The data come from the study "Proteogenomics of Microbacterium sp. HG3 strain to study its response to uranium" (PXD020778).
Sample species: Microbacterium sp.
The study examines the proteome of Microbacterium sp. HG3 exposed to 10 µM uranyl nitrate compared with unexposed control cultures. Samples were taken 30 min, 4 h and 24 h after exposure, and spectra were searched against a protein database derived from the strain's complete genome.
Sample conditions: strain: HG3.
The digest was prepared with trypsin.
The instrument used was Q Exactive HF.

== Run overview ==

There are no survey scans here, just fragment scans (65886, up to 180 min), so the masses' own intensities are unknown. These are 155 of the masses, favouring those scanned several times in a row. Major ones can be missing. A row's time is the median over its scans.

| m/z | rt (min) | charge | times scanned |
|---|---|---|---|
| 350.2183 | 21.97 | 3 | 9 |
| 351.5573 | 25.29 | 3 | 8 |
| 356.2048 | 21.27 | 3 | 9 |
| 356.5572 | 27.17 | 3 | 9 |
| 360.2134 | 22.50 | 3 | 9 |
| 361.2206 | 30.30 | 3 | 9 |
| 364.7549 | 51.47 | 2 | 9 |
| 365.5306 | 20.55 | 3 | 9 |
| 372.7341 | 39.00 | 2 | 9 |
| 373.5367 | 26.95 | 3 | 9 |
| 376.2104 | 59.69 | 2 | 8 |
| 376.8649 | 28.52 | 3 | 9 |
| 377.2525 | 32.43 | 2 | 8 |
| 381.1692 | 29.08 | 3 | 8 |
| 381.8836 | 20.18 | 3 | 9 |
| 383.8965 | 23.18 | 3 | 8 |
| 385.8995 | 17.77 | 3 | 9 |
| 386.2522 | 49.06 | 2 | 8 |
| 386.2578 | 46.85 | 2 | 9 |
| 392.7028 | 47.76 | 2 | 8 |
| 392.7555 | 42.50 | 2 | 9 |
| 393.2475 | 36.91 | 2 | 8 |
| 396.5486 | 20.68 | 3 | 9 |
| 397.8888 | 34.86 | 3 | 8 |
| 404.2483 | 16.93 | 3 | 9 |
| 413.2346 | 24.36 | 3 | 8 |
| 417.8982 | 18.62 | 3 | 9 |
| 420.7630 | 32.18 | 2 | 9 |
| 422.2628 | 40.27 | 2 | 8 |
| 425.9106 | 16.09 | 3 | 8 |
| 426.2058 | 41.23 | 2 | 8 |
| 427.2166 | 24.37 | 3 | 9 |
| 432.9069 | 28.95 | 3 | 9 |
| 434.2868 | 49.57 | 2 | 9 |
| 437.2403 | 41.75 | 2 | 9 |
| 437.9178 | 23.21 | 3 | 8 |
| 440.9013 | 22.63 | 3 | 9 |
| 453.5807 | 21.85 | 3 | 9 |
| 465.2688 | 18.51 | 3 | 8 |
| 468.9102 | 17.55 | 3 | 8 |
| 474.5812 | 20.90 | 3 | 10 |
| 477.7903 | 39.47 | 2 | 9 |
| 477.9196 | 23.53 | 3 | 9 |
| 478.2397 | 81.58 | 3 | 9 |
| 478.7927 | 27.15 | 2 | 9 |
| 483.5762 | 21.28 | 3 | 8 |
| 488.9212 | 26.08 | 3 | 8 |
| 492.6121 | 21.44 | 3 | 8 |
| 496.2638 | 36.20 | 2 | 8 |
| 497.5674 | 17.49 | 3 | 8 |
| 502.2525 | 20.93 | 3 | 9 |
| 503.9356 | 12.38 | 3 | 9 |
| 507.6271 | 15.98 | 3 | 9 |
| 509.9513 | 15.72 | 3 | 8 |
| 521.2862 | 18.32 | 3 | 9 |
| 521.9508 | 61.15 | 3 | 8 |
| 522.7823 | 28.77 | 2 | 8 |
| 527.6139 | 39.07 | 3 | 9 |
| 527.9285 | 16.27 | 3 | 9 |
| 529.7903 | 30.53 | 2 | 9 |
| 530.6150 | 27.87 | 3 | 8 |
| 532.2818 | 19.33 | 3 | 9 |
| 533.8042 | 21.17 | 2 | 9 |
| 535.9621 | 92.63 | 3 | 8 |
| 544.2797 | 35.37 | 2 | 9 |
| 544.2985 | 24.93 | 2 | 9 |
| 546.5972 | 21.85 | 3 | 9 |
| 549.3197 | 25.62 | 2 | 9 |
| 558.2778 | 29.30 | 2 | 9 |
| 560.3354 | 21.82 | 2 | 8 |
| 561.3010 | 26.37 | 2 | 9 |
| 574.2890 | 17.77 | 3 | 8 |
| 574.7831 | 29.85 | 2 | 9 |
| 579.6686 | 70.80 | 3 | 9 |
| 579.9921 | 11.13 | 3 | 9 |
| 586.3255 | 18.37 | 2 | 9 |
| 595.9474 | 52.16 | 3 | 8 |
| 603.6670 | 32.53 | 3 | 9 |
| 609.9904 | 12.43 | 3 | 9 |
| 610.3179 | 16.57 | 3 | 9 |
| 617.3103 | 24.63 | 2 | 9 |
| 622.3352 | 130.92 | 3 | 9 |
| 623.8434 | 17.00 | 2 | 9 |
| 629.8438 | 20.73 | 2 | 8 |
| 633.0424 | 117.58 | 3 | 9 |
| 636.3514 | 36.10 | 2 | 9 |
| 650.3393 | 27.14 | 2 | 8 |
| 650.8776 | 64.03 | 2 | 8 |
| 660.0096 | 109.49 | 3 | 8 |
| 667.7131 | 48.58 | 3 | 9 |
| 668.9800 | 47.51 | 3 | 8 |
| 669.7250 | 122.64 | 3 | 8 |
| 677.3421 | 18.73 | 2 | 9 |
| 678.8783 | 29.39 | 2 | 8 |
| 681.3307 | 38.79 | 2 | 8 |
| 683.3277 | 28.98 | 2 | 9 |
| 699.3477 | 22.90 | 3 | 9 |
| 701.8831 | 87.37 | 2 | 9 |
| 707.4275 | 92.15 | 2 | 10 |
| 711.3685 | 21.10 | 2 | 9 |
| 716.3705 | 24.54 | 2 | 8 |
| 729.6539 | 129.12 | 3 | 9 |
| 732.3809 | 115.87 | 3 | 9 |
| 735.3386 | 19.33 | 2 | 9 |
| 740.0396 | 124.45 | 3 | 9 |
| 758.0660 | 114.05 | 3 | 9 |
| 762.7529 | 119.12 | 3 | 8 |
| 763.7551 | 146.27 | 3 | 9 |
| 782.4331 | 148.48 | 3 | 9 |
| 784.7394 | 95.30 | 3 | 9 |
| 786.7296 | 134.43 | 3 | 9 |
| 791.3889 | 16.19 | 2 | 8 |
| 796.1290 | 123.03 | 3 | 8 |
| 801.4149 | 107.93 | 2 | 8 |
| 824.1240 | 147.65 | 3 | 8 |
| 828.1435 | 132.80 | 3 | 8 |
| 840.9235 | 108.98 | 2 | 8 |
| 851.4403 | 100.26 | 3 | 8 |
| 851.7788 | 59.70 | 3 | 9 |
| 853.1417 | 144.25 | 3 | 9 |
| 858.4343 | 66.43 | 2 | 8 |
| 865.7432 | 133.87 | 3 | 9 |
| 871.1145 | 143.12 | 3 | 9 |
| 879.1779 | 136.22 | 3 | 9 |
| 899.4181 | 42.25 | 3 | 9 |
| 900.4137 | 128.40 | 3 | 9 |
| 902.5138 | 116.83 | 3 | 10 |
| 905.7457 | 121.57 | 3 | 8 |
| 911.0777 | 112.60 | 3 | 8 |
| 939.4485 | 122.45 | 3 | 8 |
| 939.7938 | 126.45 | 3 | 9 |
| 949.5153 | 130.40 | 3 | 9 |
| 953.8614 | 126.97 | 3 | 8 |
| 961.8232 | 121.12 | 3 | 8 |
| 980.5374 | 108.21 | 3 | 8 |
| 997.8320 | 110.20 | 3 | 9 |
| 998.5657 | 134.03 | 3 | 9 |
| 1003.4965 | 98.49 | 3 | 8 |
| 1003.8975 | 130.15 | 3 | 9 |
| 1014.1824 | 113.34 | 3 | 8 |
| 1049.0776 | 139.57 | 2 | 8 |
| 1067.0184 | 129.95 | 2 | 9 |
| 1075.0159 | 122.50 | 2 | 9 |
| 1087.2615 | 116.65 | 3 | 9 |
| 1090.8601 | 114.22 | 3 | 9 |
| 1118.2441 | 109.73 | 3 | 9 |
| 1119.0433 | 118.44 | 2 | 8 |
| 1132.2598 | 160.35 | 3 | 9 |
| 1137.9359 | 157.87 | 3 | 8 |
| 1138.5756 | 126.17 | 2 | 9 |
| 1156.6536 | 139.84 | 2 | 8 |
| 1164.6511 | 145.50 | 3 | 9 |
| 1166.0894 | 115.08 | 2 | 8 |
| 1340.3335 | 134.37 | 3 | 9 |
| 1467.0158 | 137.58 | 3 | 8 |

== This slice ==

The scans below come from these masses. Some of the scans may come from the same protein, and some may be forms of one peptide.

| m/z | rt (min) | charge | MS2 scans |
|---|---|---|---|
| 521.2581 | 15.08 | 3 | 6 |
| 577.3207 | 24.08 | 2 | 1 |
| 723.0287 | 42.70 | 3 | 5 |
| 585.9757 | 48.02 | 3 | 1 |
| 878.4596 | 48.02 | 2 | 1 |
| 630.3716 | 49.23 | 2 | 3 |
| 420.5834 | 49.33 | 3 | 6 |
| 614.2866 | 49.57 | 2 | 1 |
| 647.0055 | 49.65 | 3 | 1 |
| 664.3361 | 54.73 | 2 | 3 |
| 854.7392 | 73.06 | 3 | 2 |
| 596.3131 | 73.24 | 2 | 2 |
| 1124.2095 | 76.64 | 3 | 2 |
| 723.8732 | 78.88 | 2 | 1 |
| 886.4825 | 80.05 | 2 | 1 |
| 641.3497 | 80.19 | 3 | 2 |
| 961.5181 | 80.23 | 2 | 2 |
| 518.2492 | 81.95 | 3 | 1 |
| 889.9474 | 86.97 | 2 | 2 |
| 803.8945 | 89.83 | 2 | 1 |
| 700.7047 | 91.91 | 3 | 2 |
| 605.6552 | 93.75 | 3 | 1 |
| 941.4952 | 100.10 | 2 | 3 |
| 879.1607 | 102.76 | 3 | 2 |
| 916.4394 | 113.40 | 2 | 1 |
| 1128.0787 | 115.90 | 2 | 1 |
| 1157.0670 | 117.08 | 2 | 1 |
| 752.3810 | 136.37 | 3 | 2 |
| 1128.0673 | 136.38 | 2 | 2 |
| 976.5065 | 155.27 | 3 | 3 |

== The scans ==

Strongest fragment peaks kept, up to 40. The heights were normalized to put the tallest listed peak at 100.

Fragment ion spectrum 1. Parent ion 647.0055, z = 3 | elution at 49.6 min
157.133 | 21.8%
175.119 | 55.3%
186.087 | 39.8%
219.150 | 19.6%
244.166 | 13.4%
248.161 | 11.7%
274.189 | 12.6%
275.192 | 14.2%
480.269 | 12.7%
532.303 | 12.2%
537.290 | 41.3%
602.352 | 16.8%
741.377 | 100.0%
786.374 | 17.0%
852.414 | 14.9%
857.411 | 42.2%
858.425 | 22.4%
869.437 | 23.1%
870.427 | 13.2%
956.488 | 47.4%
Assigned peaks: 175.119 = y1+, 480.269 = y4+, 537.290 = y5+, 741.377 = y7+, 869.437 = y8+, 786.374 = b7+, 857.411 = b8+, 956.488 = b9+, 852.414 = y8-NH3+, 157.133 = a2+, 186.087 = internal QG
Candidates:
1. AITHYEAAVLQGFGPAHR isolated at M+1 (90%)

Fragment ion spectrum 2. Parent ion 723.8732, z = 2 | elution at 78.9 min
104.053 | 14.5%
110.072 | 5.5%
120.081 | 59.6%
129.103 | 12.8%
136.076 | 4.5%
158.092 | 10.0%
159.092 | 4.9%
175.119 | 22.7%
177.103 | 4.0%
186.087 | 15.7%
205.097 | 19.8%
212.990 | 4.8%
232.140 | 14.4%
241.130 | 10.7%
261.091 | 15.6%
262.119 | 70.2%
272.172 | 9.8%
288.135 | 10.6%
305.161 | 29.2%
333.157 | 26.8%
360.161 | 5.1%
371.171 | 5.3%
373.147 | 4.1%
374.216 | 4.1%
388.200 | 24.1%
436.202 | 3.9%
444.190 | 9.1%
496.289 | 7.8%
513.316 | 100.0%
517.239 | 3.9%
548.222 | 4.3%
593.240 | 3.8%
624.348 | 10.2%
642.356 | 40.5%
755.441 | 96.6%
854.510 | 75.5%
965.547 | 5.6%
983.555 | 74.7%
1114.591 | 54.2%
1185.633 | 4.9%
Assigned peaks: 175.119 = y1+, 232.140 = y2+, 513.316 = y5+, 642.356 = y6+, 755.441 = y7+, 854.510 = y8+, 983.555 = y9+, 1114.591 = y10+, 1185.633 = y11+, 205.097 = b2+, 262.119 = b3+, 333.157 = b4+, 593.240 = b6+, 158.092 = y1-NH3+, 496.289 = y5-NH3+, 624.348 = y6-H2O+, 965.547 = y9-H2O+, 177.103 = a2+, 305.161 = a4+, 186.087 = internal GGA, 261.091 = internal ME, 360.161 = internal MEV, 104.053 = immonium M, 120.081 = immonium F
Candidates:
1. FGGAMEVLEPALGR (95%)

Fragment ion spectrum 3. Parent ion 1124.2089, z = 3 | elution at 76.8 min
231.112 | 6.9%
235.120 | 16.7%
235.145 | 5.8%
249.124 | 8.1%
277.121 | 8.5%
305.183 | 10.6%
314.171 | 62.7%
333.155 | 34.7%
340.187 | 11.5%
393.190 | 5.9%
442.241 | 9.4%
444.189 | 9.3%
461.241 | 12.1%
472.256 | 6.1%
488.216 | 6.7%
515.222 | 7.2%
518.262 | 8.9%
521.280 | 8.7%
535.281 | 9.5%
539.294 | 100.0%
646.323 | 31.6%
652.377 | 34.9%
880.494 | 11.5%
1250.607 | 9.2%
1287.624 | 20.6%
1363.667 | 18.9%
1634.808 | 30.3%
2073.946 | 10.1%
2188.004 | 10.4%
Assigned peaks: 305.183 = y3+, 442.241 = y4+, 539.294 = y5+, 652.377 = y6+, 880.494 = y8+, 1287.624 = y11+, 1634.808 = y14+, 314.171 = b3+, 461.241 = b4+, 518.262 = b5+, 646.323 = b6+, 521.280 = y5-H2O+, 235.120 = internal PH, 249.124 = internal EF-CO, 277.121 = internal EF, 333.155 = internal FGQ, 340.187 = internal EPI, 393.190 = internal PHGT
Candidates:
1. ALEFGQPEPIETYSSSPHLYEDLDIPHGTK (90%)

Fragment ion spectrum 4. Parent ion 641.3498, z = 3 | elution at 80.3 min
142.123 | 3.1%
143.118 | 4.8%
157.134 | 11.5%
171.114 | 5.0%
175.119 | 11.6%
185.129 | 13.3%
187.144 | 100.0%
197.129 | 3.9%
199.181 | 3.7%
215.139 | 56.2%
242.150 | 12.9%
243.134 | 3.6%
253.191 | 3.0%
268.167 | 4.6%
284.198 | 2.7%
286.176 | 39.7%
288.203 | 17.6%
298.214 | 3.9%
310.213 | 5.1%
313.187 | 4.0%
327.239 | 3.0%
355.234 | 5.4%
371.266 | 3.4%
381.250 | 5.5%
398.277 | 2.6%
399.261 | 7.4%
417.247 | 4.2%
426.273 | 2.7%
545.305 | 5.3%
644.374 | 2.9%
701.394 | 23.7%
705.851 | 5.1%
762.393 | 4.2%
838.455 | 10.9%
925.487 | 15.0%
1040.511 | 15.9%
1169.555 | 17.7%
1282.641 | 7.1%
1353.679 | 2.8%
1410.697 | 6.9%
Assigned peaks: 175.119 = y1+, 288.203 = y2+, 417.247 = y3+, 545.305 = y4+, 644.374 = y5+, 701.394 = y6+, 838.455 = y7+, 925.487 = y8+, 1040.511 = y9+, 1169.555 = y10+, 1282.641 = y11+, 1353.679 = y12+, 1410.697 = y13+, 705.851 = y13++, 762.393 = y14++, 215.139 = b2+, 286.176 = b3+, 399.261 = b4+, 197.129 = b2-H2O+, 268.167 = b3-H2O+, 381.250 = b4-H2O+, 187.144 = a2+, 371.266 = a4+, 143.118 = internal LG-CO, 157.134 = internal LA-CO, 171.114 = internal LG, 185.129 = internal LA, 242.150 = internal LGA, 243.134 = internal LE, 284.198 = internal LLG, 298.214 = internal LAL, 355.234 = internal ALLG
Candidates:
1. TLALLGALEDSHGVQELR (99%)

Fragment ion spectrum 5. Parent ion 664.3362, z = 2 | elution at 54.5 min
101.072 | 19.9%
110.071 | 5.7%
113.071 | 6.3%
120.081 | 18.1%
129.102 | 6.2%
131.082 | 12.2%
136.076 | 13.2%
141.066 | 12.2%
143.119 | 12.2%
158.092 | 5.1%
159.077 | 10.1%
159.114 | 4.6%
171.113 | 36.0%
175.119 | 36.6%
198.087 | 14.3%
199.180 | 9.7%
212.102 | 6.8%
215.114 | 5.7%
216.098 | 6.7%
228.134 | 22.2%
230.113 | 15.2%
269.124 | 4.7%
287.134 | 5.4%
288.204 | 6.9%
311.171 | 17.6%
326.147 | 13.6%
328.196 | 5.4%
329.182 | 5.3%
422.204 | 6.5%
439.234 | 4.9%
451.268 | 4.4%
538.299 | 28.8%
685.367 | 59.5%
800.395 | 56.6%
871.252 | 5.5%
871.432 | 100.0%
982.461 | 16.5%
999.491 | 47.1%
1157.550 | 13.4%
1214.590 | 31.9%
Assigned peaks: 175.119 = y1+, 288.204 = y2+, 451.268 = y3+, 538.299 = y4+, 685.367 = y5+, 800.395 = y6+, 871.432 = y7+, 999.491 = y8+, 1157.550 = y10+, 1214.590 = y11+, 171.113 = b2+, 228.134 = b3+, 329.182 = b4+, 158.092 = y1-NH3+, 982.461 = y8-NH3+, 311.171 = b4-H2O+, 439.234 = b5-H2O+, 143.119 = a2+, 131.082 = internal GT-CO, 141.066 = internal GT-H2O, 159.077 = internal GT, 198.087 = internal GGT-H2O, 212.102 = internal TQ-H2O, 216.098 = internal GGT, 230.113 = internal TQ, 269.124 = internal GTQ-H2O, 287.134 = internal GTQ, 101.072 = immonium Q, 120.081 = immonium F, 136.076 = immonium Y
Candidates:
1. LGGTQADFSYLR (99%)

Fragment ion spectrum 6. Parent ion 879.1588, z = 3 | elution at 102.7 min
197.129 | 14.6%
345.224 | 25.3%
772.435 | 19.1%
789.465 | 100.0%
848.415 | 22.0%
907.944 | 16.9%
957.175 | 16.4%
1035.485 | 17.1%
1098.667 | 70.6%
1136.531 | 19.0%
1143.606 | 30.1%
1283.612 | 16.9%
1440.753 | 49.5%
Assigned peaks: 345.224 = y3+, 772.435 = y7+, 1143.606 = y11+, 1440.753 = y14+, 789.465 = b8+, 1098.667 = b11+, 197.129 = internal VP
Candidates:
1. TPALVAHVPVLPPSLGGWAQIADVAR (60%)

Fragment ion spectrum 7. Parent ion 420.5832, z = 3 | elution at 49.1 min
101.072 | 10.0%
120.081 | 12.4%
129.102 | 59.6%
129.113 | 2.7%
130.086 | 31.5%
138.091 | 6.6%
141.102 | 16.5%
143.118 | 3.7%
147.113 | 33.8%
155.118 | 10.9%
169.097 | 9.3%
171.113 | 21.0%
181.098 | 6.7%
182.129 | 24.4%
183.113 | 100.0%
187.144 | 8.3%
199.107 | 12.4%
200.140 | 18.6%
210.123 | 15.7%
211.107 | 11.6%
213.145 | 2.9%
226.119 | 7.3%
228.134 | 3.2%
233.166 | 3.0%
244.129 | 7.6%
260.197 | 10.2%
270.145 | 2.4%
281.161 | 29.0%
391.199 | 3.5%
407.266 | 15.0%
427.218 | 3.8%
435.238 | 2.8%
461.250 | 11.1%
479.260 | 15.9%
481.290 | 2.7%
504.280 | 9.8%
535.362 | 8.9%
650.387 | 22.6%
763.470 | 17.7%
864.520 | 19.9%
Assigned peaks: 147.113 = y1+, 260.197 = y2+, 407.266 = y3+, 535.362 = y4+, 650.387 = y5+, 763.470 = y6+, 864.520 = y7+, 481.290 = y8++, 228.134 = b2+, 129.102 = y1-H2O+, 130.086 = y1-NH3+, 210.123 = b2-H2O+, 211.107 = b2-NH3+, 281.161 = b3-H2O+, 479.260 = b5-H2O+, 101.072 = a1+, 200.140 = a2+, 141.102 = internal AP-CO, 143.118 = internal VA-CO, 169.097 = internal AP, 171.113 = internal VA, 181.098 = internal PT-H2O, 199.107 = internal PT, 244.129 = internal DK, 270.145 = internal APT, 391.199 = internal DKF, 427.218 = internal PTLD, 504.280 = internal LDKF, 120.081 = immonium F
Candidates:
1. QVAPTLDKFLK (99%)

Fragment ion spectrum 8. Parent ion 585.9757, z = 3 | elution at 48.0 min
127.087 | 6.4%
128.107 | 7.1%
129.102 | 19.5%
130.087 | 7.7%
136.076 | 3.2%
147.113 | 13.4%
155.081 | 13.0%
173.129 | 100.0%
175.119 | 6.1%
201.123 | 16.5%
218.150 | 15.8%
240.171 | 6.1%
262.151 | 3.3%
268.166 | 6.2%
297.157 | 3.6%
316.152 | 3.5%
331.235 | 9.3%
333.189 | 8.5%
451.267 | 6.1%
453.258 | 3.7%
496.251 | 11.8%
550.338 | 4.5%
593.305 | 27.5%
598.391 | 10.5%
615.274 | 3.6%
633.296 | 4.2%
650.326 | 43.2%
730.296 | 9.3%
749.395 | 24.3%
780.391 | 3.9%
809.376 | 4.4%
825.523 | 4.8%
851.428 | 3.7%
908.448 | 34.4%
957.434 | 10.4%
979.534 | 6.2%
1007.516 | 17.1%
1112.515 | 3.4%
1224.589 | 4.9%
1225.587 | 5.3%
Assigned peaks: 175.119 = y1+, 262.151 = y2+, 333.189 = y3+, 496.251 = y4+, 593.305 = y5+, 297.157 = y5++, 650.326 = y6+, 749.395 = y7+, 201.123 = b2+, 451.267 = b4+, 550.338 = b5+, 780.391 = b7+, 851.428 = b8+, 908.448 = b9+, 1007.516 = b10+, 633.296 = y6-NH3+, 173.129 = a2+, 127.087 = internal GP-CO, 155.081 = internal GP, 136.076 = immonium Y
Candidates:
1. VTLHVDDAGVVGPYASR (90%)

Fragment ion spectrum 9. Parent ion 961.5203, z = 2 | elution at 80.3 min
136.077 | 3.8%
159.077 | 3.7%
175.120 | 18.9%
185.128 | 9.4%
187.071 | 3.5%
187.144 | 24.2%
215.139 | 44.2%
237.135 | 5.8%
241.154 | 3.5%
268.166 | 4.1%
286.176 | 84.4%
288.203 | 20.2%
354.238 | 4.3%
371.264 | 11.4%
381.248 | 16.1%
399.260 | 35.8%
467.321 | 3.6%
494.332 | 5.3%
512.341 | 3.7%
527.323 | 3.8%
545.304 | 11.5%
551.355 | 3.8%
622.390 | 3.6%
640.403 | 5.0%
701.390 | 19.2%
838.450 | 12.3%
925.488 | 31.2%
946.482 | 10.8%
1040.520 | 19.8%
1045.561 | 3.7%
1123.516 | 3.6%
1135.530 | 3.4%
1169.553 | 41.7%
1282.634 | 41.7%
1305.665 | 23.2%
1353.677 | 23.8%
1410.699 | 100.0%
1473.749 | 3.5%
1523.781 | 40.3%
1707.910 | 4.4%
The same neutral mass as scan 4, in a different charge state and at about the same time. Recurring here: scan 4's y6+, y7+, y8+, y9+, y10+, y11+, y12+ and y13+.
Assigned peaks: 175.120 = y1+, 288.203 = y2+, 545.304 = y4+, 701.390 = y6+, 838.450 = y7+, 925.488 = y8+, 1040.520 = y9+, 1169.553 = y10+, 1282.634 = y11+, 1353.677 = y12+, 1410.699 = y13+, 1523.781 = y14+, 1707.910 = y16+, 215.139 = b2+, 286.176 = b3+, 399.260 = b4+, 512.341 = b5+, 640.403 = b7+, 268.166 = b3-H2O+, 381.248 = b4-H2O+, 494.332 = b5-H2O+, 551.355 = b6-H2O+, 622.390 = b7-H2O+, 187.144 = a2+, 371.264 = a4+, 185.128 = internal LA
Candidates:
1. TLALLGALEDSHGVQELR (99%)

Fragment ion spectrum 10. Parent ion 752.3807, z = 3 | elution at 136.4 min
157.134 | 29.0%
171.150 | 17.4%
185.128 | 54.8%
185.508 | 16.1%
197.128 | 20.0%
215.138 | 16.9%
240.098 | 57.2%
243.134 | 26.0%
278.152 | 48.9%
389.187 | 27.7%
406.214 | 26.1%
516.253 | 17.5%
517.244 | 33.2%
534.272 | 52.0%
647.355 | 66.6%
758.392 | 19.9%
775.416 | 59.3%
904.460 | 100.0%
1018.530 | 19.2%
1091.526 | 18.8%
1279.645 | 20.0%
Assigned peaks: 278.152 = y2+, 406.214 = y3+, 534.272 = y4+, 647.355 = y5+, 775.416 = y6+, 904.460 = y7+, 1279.645 = y10+, 185.128 = b2+, 1091.526 = b10+, 389.187 = y3-NH3+, 517.244 = y4-NH3+, 758.392 = y6-NH3+, 157.134 = a2+, 197.128 = internal TL-H2O, 215.138 = internal TL, 243.134 = internal LE
Candidates:
1. LATEAFTLEDFLEQLQQMK (99%)

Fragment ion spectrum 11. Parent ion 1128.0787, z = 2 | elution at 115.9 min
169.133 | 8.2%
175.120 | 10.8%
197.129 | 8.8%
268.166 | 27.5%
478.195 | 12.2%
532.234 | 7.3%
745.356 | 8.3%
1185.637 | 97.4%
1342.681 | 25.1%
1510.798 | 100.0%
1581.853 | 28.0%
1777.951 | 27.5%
Assigned peaks: 175.120 = y1+, 1185.637 = y11+, 1510.798 = y14+, 1581.853 = y15+, 1777.951 = y17+, 478.195 = b5+, 745.356 = b8+, 169.133 = internal PV-CO, 197.129 = internal PV, 268.166 = internal APV
Candidates:
1. FGSDAPVAPLDPWQAISAAVSR (60%)

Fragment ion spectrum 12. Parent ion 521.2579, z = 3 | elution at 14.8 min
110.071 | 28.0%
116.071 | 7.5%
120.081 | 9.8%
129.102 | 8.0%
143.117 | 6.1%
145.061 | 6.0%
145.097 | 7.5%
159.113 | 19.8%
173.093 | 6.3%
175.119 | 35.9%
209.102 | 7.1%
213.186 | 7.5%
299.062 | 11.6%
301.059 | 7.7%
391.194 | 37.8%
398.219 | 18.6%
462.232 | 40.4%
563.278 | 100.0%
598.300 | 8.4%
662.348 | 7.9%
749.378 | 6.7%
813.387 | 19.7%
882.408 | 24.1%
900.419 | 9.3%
Assigned peaks: 175.119 = y1+, 391.194 = y3+, 462.232 = y4+, 563.278 = y5+, 662.348 = y6+, 749.378 = y7+, 398.219 = b3+, 598.300 = b5+, 813.387 = b8+, 900.419 = b9+, 882.408 = b9-H2O+, 145.061 = internal SG, 145.097 = internal TA-CO, 173.093 = internal TA, 209.102 = internal HA, 110.071 = immonium H, 120.081 = immonium F
Candidates:
1. FLHAESGASVTASER (99%)

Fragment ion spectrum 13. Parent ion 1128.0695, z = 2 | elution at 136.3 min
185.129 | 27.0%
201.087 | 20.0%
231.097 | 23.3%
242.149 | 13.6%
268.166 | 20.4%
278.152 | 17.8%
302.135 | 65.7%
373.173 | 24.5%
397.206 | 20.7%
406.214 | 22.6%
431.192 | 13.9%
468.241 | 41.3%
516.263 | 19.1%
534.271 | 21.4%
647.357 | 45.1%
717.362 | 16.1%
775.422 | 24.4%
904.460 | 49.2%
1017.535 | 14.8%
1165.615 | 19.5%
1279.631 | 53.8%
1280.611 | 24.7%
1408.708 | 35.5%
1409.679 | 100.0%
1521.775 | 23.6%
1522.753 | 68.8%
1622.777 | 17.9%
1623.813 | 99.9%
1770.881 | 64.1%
Same neutral mass as scan 10, in a different charge state and at about the same time. Shared peaks include scan 10's b2+, y2+, y3+, y4+, y5+, y6+, y7+ and y10+.
Assigned peaks: 278.152 = y2+, 406.214 = y3+, 534.271 = y4+, 647.357 = y5+, 775.422 = y6+, 904.460 = y7+, 1017.535 = y8+, 1279.631 = y10+, 1521.775 = y12+, 1622.777 = y13+, 185.129 = b2+, 516.263 = y4-H2O+, 268.166 = b3-H2O+, 397.206 = b4-H2O+, 468.241 = b5-H2O+, 302.135 = internal ATE, 373.173 = internal ATEA
Candidates:
1. LATEAFTLEDFLEQLQQMK (99%)

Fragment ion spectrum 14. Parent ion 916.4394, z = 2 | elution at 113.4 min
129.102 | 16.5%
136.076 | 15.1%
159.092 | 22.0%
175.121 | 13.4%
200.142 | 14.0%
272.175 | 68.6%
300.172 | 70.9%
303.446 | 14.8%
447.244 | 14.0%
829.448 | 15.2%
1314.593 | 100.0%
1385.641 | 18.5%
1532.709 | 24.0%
Assigned peaks: 175.121 = y1+, 1314.593 = y10+, 1385.641 = y11+, 1532.709 = y12+, 300.172 = b2+, 447.244 = b3+, 272.175 = a2+, 136.076 = immonium Y, 159.092 = immonium W
Candidates:
1. WLFAPFDC[Carbamidomethyl]C[Carbamidomethyl]ALIYR (90%)

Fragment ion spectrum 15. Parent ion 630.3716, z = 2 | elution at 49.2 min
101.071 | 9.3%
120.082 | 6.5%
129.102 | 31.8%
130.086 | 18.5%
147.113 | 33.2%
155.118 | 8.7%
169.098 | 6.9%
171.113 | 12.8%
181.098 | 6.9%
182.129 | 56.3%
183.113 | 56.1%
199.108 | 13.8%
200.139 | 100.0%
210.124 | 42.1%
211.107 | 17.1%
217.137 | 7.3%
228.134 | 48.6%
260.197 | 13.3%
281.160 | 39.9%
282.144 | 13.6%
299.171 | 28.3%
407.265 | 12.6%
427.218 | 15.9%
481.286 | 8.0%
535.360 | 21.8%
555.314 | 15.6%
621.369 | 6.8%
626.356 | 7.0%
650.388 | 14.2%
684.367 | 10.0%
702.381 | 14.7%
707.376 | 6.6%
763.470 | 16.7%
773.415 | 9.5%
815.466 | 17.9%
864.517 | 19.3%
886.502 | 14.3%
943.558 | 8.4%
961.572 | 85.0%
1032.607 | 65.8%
Same neutral mass as scan 7, at another charge and at about the same time. Shared peaks include that scan's y1+, y2+, y3+, y4+, y5+, y6+, y7+ and y8++.
Assigned peaks: 147.113 = y1+, 260.197 = y2+, 407.265 = y3+, 535.360 = y4+, 650.388 = y5+, 763.470 = y6+, 864.517 = y7+, 961.572 = y8+, 481.286 = y8++, 1032.607 = y9+, 228.134 = b2+, 299.171 = b3+, 129.102 = y1-H2O+, 130.086 = y1-NH3+, 943.558 = y8-H2O+, 210.124 = b2-H2O+, 211.107 = b2-NH3+, 281.160 = b3-H2O+, 282.144 = b3-NH3+, 707.376 = b7-H2O+, 101.071 = a1+, 200.139 = a2+, 621.369 = parent-H2O++, 169.098 = internal AP, 171.113 = internal VA, 181.098 = internal PT-H2O, 199.108 = internal PT, 427.218 = internal PTLD, 555.314 = internal PTLDK, 702.381 = internal PTLDKF, 120.082 = immonium F
Candidates:
1. QVAPTLDKFLK (99%)

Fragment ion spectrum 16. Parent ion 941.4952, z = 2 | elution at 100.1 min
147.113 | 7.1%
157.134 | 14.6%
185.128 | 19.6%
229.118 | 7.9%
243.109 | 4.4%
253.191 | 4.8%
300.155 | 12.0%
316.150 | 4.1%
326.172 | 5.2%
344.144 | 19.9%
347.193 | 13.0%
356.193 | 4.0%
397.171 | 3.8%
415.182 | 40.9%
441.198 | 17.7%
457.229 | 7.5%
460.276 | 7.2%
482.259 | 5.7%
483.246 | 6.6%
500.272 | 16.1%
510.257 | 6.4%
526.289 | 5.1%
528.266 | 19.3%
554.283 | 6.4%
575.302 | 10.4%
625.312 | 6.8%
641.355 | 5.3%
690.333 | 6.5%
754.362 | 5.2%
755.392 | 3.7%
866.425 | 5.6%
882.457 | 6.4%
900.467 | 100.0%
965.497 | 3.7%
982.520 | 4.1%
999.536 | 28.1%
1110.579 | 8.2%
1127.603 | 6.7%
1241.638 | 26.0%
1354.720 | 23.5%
Assigned peaks: 147.113 = y1+, 347.193 = y3+, 460.276 = y4+, 575.302 = y5+, 690.333 = y6+, 900.467 = y8+, 999.536 = y9+, 500.272 = y9++, 1127.603 = y10+, 1241.638 = y11+, 1354.720 = y12+, 185.128 = b2+, 300.155 = b3+, 415.182 = b4+, 528.266 = b5+, 641.355 = b6+, 755.392 = b7+, 982.520 = b9+, 882.457 = y8-H2O+, 397.171 = b4-H2O+, 510.257 = b5-H2O+, 866.425 = b8-NH3+, 965.497 = b9-NH3+, 157.134 = a2+, 229.118 = internal LD, 243.109 = internal NQ, 326.172 = internal PID, 344.144 = internal LDD, 356.193 = internal LNQ, 441.198 = internal PIDD, 457.229 = internal LDDI, 554.283 = internal PIDDI
Candidates:
1. ALDDILNQVPIDDIAEK (99%)

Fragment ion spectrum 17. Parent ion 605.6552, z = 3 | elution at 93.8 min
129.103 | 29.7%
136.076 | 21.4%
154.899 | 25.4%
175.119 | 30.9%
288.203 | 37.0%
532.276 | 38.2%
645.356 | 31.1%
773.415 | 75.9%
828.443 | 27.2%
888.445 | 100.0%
Assigned peaks: 175.119 = y1+, 288.203 = y2+, 532.276 = y4+, 645.356 = y5+, 773.415 = y7+, 888.445 = y8+, 828.443 = b8+
Candidates:
1. DKEALVTAVDGALDELR (90%)

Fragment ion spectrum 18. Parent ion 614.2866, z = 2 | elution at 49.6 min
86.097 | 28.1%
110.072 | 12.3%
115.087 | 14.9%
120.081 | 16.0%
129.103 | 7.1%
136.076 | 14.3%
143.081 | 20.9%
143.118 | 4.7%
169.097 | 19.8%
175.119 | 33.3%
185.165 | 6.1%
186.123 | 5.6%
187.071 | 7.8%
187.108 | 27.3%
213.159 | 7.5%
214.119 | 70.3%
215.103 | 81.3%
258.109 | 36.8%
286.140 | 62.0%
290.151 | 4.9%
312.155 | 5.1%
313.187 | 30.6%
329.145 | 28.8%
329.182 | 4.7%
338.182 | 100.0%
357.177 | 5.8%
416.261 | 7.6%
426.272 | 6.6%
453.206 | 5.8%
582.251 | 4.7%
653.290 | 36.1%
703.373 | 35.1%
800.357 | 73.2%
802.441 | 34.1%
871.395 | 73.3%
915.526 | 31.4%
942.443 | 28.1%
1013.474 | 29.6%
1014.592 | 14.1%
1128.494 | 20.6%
Assigned peaks: 175.119 = y1+, 338.182 = y2+, 453.206 = y3+, 582.251 = y4+, 653.290 = y5+, 800.357 = y6+, 871.395 = y7+, 1013.474 = y9+, 1128.494 = y10+, 215.103 = b2+, 286.140 = b3+, 357.177 = b4+, 187.108 = a2+, 329.182 = a4+, 115.087 = internal AA-CO, 143.081 = internal AA, 187.071 = internal DA, 258.109 = internal DAA, 290.151 = internal AAF, 329.145 = internal DAAA, 120.081 = immonium F, 136.076 = immonium Y
Candidates:
1. VDAAAFAEDYR (99%)
Probably co-isolated: VNVLVATDVAAR, charge 2, m/z 614.36; its peaks: 214.119 = b2+, 313.187 = b3+, 416.261 = y4+, 426.272 = b4+, 703.373 = y7+, 802.441 = y8+, 915.526 = y9+, 1014.592 = y10+

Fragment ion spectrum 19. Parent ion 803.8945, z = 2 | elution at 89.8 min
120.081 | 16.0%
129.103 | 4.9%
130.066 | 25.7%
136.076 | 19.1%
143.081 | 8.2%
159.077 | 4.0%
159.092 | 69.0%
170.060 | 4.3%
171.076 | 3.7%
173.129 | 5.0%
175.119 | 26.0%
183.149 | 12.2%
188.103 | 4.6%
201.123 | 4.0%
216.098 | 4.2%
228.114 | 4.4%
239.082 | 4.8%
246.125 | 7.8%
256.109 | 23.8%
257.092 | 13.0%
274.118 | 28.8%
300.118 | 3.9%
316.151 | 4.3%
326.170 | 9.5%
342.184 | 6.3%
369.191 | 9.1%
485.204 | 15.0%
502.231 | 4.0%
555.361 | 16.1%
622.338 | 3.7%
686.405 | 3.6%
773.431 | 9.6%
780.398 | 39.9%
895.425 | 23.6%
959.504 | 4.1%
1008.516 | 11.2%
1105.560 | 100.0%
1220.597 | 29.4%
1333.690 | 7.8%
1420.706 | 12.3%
Assigned peaks: 175.119 = y1+, 622.338 = y5+, 780.398 = y7+, 895.425 = y8+, 1008.516 = y9+, 1105.560 = y10+, 1220.597 = y11+, 1333.690 = y12+, 1420.706 = y13+, 274.118 = b2+, 502.231 = b4+, 256.109 = b2-H2O+, 369.191 = b3-H2O+, 246.125 = a2+, 159.077 = internal GT, 173.129 = internal SI-CO, 201.123 = internal SI, 316.151 = internal SID, 326.170 = internal IDP, 120.081 = immonium F, 159.092 = immonium W
Candidates:
1. WSIDPLDGTSNFVR (99%)

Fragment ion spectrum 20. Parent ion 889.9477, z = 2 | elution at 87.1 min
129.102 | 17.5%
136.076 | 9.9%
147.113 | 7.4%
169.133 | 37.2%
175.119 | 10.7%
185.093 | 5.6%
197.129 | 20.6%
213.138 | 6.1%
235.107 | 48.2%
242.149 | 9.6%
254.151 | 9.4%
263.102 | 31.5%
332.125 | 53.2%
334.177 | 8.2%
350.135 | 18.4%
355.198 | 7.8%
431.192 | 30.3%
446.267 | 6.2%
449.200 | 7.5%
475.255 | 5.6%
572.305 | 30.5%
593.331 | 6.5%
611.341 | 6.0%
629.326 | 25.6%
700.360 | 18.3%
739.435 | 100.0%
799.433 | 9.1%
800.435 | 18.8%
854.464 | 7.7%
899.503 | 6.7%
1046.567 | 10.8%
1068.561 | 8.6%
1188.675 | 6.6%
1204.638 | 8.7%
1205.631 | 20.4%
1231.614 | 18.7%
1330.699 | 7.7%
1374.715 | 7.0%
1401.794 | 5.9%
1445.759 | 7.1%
Assigned peaks: 147.113 = y1+, 446.267 = y4+, 739.435 = y7+, 854.464 = y8+, 1068.561 = y10+, 1231.614 = y11+, 1330.699 = y12+, 263.102 = b2+, 350.135 = b3+, 449.200 = b4+, 129.102 = y1-H2O+, 332.125 = b3-H2O+, 431.192 = b4-H2O+, 235.107 = a2+, 169.133 = internal PV-CO, 197.129 = internal PV, 334.177 = internal FSV, 593.331 = internal PPVEAV, 136.076 = immonium Y
Candidates:
1. DFSVVYDVDPPVEAVK (99%)

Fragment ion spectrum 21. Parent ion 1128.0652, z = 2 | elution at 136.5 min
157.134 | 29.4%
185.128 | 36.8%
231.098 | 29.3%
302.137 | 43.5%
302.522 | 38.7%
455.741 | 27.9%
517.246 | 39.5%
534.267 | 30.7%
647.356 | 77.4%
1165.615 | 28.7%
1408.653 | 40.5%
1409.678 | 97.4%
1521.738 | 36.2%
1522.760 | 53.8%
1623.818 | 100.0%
The same neutral mass as scan 10, in a different charge state and at about the same time. The peaks in common include scan 10's b2+, y4+ and y5+.
Assigned peaks: 534.267 = y4+, 647.356 = y5+, 1408.653 = y11+, 1521.738 = y12+, 185.128 = b2+, 517.246 = y4-NH3+, 157.134 = a2+, 231.098 = internal TE
Candidates:
1. LATEAFTLEDFLEQLQQMK (90%)

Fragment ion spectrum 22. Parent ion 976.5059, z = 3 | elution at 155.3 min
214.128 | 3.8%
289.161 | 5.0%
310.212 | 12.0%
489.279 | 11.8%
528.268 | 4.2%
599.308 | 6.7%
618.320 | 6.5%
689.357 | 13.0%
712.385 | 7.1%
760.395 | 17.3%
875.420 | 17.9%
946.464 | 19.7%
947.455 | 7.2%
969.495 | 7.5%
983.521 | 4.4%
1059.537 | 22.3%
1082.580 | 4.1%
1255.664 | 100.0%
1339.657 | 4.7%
Assigned peaks: 289.161 = y3+, 489.279 = y5+, 618.320 = y6+, 689.357 = y7+, 760.395 = y8+, 875.420 = y9+, 946.464 = y10+, 1059.537 = y11+, 1255.664 = y13+, 528.268 = b5+, 599.308 = b6+, 712.385 = b7+, 969.495 = b9+, 1082.580 = b10+, 1339.657 = b13+, 214.128 = y2-H2O+, 310.212 = internal IPV
Candidates:
1. VADLEAIEQIADAYGIPVLADAAESLGGR (99%)

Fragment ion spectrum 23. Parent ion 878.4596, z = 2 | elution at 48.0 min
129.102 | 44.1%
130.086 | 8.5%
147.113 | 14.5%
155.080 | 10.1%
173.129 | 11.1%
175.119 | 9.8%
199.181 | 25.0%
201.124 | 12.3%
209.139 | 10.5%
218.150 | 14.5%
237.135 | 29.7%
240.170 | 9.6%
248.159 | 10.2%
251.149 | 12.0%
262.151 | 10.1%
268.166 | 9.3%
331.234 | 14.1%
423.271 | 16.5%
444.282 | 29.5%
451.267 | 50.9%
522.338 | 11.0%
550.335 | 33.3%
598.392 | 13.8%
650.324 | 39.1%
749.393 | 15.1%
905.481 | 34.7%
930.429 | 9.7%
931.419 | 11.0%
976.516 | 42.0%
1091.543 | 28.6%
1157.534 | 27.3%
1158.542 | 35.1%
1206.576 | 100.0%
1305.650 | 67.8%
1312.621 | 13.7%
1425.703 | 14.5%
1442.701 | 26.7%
The same neutral mass as scan 8, at another charge and at about the same time. The peaks in common include that scan's b2+, b4+, b5+, y1+, y2+, y6+ and y7+.
Assigned peaks: 175.119 = y1+, 262.151 = y2+, 650.324 = y6+, 749.393 = y7+, 905.481 = y9+, 976.516 = y10+, 1091.543 = y11+, 1206.576 = y12+, 1305.650 = y13+, 1442.701 = y14+, 201.124 = b2+, 451.267 = b4+, 550.335 = b5+, 173.129 = a2+, 423.271 = a4+, 522.338 = a5+, 155.080 = internal GP, 209.139 = internal HV-CO, 237.135 = internal HV, 251.149 = internal LH
Candidates:
1. VTLHVDDAGVVGPYASR (99%)

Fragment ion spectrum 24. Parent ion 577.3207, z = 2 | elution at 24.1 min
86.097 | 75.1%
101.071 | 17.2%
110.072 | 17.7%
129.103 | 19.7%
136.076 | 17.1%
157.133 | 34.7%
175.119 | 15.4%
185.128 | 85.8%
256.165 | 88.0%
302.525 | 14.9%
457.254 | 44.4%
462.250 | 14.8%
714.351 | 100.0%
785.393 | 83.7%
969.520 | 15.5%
Assigned peaks: 175.119 = y1+, 457.254 = y4+, 714.351 = y7+, 785.393 = y8+, 969.520 = y10+, 185.128 = b2+, 256.165 = b3+, 157.133 = a2+, 86.097 = immonium L/I, 101.071 = immonium Q
Candidates:
1. LAALAGAEPQGR (99%)

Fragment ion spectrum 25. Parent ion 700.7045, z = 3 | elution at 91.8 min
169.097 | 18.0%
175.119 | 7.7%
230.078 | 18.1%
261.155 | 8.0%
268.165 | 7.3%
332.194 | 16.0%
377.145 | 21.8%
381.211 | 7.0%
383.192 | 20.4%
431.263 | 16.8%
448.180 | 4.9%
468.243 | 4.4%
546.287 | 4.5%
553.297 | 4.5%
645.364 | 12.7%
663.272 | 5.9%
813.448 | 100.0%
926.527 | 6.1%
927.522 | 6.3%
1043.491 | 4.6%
Assigned peaks: 261.155 = y3+, 332.194 = y4+, 431.263 = y5+, 546.287 = y6+, 645.364 = y7+, 813.448 = y9+, 926.527 = y10+, 230.078 = b2+, 377.145 = b3+, 448.180 = b4+, 663.272 = b6+, 1043.491 = b10-H2O+, 169.097 = internal PA, 268.165 = internal PAV, 383.192 = internal PAVD, 553.297 = internal PAVDVA
Candidates:
1. NDFAQSPSLTLLPAVDVAGGK (99%)

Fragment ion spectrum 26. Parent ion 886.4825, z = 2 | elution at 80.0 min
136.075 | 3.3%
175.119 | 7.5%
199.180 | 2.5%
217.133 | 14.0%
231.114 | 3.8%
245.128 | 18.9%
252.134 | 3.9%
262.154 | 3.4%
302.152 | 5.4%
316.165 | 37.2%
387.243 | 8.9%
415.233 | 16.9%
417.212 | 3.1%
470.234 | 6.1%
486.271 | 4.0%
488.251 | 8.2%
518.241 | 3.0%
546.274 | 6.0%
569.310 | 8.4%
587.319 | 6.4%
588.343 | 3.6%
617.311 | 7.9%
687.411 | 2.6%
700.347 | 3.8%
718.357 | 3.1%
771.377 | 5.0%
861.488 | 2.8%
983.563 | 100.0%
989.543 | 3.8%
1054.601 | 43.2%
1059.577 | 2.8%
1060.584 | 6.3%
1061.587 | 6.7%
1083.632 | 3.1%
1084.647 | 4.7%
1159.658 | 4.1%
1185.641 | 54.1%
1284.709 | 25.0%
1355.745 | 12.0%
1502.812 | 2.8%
Assigned peaks: 175.119 = y1+, 588.343 = y6+, 687.411 = y7+, 983.563 = y10+, 1054.601 = y11+, 1185.641 = y12+, 1284.709 = y13+, 1355.745 = y14+, 1502.812 = y15+, 417.212 = b4+, 488.251 = b5+, 587.319 = b6+, 718.357 = b7+, 252.134 = b3-H2O+, 470.234 = b5-H2O+, 569.310 = b6-H2O+, 700.347 = b7-H2O+, 771.377 = b8-H2O+, 217.133 = internal PF-CO, 245.128 = internal PF, 302.152 = internal AVM, 316.165 = internal PFA, 415.233 = internal PFAV, 546.274 = internal PFAVM, 617.311 = internal PFAVMA
Candidates:
1. ATPFAVMAPAQVAGSVVR (99%)

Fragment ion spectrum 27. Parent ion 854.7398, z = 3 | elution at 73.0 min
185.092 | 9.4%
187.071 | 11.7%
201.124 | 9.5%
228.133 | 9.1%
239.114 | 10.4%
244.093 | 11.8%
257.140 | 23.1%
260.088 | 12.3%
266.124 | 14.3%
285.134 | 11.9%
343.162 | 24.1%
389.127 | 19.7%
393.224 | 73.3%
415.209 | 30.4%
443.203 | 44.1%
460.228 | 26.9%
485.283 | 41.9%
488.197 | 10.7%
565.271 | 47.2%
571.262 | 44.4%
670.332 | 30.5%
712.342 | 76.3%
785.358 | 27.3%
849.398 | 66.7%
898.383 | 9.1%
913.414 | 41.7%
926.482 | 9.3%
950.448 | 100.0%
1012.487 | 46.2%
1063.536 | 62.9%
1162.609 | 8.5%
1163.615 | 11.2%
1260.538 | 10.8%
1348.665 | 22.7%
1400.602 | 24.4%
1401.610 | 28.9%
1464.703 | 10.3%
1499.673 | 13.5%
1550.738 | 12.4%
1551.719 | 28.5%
Assigned peaks: 393.224 = y3+, 565.271 = y5+, 712.342 = y6+, 849.398 = y7+, 950.448 = y8+, 1063.536 = y9+, 1162.609 = y10+, 1348.665 = y12+, 1550.738 = y14+, 443.203 = b4+, 571.262 = b5+, 670.332 = b6+, 785.358 = b7+, 913.414 = b9+, 1012.487 = b10+, 1400.602 = b14+, 1499.673 = b15+, 415.209 = a4+, 187.071 = internal GE, 228.133 = internal QV, 239.114 = internal TH, 244.093 = internal DGA, 257.140 = internal FH-CO, 260.088 = internal SDG, 266.124 = internal HQ, 285.134 = internal FH, 343.162 = internal QVD, 1163.615 = y10+ M+1, 1401.610 = b14+ M+1
Candidates:
1. SAFHQVDGAVSDGEVITHFGDAFR (99%)

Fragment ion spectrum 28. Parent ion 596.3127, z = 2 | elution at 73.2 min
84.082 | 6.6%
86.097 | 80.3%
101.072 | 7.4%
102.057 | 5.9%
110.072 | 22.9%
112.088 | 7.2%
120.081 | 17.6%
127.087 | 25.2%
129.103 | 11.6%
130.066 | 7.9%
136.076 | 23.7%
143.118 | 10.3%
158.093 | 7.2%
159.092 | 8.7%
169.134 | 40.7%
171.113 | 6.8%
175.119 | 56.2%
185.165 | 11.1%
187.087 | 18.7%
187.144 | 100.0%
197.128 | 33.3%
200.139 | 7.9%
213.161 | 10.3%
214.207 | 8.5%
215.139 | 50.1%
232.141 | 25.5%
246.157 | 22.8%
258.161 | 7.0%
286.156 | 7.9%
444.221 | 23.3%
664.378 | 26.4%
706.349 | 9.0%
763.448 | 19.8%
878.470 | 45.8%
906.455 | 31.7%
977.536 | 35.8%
Assigned peaks: 175.119 = y1+, 232.141 = y2+, 444.221 = y4+, 706.349 = y6+, 286.156 = b2+, 158.093 = y1-NH3+, 258.161 = a2+, 86.097 = immonium L/I, 112.088 = immonium R-NH3, 136.076 = immonium Y, 159.092 = immonium W
Candidates:
1. VWSLYVPN[Deamidated]GR (98%)

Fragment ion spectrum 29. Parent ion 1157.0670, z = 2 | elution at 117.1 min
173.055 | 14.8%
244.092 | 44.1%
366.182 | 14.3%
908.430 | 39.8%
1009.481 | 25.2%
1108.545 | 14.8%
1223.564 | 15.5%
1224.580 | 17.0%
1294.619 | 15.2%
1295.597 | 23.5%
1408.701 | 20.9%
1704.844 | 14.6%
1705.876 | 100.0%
Assigned peaks: 908.430 = y7+, 1009.481 = y8+, 1108.545 = y9+, 1223.564 = y10+, 1294.619 = y11+, 1704.844 = y15+, 173.055 = b2+, 244.092 = b3+, 366.182 = internal AFF
Candidates:
1. DGAFFAPTVLADVTPEMNVYR (90%)

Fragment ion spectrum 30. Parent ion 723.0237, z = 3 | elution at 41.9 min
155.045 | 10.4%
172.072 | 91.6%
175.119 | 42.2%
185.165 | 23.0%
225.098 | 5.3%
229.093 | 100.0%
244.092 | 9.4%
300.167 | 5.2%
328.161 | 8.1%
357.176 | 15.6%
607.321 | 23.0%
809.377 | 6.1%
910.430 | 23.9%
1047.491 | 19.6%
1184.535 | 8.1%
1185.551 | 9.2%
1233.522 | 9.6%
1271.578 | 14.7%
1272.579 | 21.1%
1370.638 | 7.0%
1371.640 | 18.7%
Assigned peaks: 175.119 = y1+, 607.321 = y5+, 809.377 = y7+, 910.430 = y8+, 1047.491 = y9+, 1184.535 = y10+, 1271.578 = y11+, 1370.638 = y12+, 172.072 = b2+, 229.093 = b3+, 328.161 = b4+, 155.045 = b2-NH3+, 300.167 = a4+, 225.098 = internal SH, 244.092 = internal DGA, 357.176 = internal DGAL, 1272.579 = y11+ M+1
Candidates:
1. NGGVDGALIVSHHTSDAFVDR (99%)

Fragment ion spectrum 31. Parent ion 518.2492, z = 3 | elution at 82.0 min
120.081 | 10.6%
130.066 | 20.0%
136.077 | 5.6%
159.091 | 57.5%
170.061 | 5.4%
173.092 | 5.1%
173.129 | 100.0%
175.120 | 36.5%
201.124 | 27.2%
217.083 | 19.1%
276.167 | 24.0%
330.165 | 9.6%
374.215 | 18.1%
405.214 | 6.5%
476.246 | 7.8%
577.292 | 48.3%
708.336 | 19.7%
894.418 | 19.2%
Assigned peaks: 175.120 = y1+, 276.167 = y2+, 405.214 = y3+, 476.246 = y4+, 577.292 = y5+, 708.336 = y6+, 894.418 = y7+, 201.124 = b2+, 173.129 = a2+, 173.092 = internal TA, 217.083 = internal TD, 330.165 = internal ITD, 159.091 = immonium W
Candidates:
1. SITDLEWMTAETR (99%)

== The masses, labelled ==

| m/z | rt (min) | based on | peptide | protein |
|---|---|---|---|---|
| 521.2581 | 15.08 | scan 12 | FLHAESGASVTASER | - |
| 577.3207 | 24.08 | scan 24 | LAALAGAEPQGR | - |
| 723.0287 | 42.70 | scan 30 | NGGVDGALIVSHHTSDAFVDR | LacI family DNA-binding transcriptional regulator (A0AAJ6AQX4) |
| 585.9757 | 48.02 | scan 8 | VTLHVDDAGVVGPYASR | - |
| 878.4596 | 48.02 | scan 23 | VTLHVDDAGVVGPYASR | - |
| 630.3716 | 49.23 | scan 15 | QVAPTLDKFLK | - |
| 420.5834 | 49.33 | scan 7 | QVAPTLDKFLK | - |
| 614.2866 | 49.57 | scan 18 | VDAAAFAEDYR | - |
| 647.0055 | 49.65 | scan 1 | AITHYEAAVLQGFGPAHR isolated at M+1 | - |
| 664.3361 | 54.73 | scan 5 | LGGTQADFSYLR | - |
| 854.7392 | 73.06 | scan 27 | SAFHQVDGAVSDGEVITHFGDAFR | - |
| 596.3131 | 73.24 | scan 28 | VWSLYVPN[Deamidated]GR | Exodeoxyribonuclease III (A0AAJ5VAL3) |
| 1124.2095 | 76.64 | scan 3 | ALEFGQPEPIETYSSSPHLYEDLDIPHGTK | - |
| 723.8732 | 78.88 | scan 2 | FGGAMEVLEPALGR | - |
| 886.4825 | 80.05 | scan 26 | ATPFAVMAPAQVAGSVVR | - |
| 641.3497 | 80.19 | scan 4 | TLALLGALEDSHGVQELR | - |
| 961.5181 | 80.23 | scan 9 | TLALLGALEDSHGVQELR | - |
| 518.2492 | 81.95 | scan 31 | SITDLEWMTAETR | - |
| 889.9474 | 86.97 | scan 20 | DFSVVYDVDPPVEAVK | ABC transporter ATP-binding protein (A0ACD4B7H5) |
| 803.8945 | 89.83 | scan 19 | WSIDPLDGTSNFVR | - |
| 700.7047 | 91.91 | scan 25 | NDFAQSPSLTLLPAVDVAGGK | hisA |
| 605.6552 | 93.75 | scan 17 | DKEALVTAVDGALDELR | - |
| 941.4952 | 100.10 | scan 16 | ALDDILNQVPIDDIAEK | - |
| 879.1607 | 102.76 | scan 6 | TPALVAHVPVLPPSLGGWAQIADVAR (uncertain) | - |
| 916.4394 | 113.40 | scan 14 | WLFAPFDC[Carbamidomethyl]C[Carbamidomethyl]ALIYR | Pyridoxal-dependent decarboxylase (A0ACD4B4G8) |
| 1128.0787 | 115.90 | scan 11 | FGSDAPVAPLDPWQAISAAVSR (uncertain) | - |
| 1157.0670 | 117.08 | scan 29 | DGAFFAPTVLADVTPEMNVYR | - |
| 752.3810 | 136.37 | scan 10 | LATEAFTLEDFLEQLQQMK | - |
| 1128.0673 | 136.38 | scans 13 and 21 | LATEAFTLEDFLEQLQQMK | - |
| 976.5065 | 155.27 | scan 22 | VADLEAIEQIADAYGIPVLADAAESLGGR | - |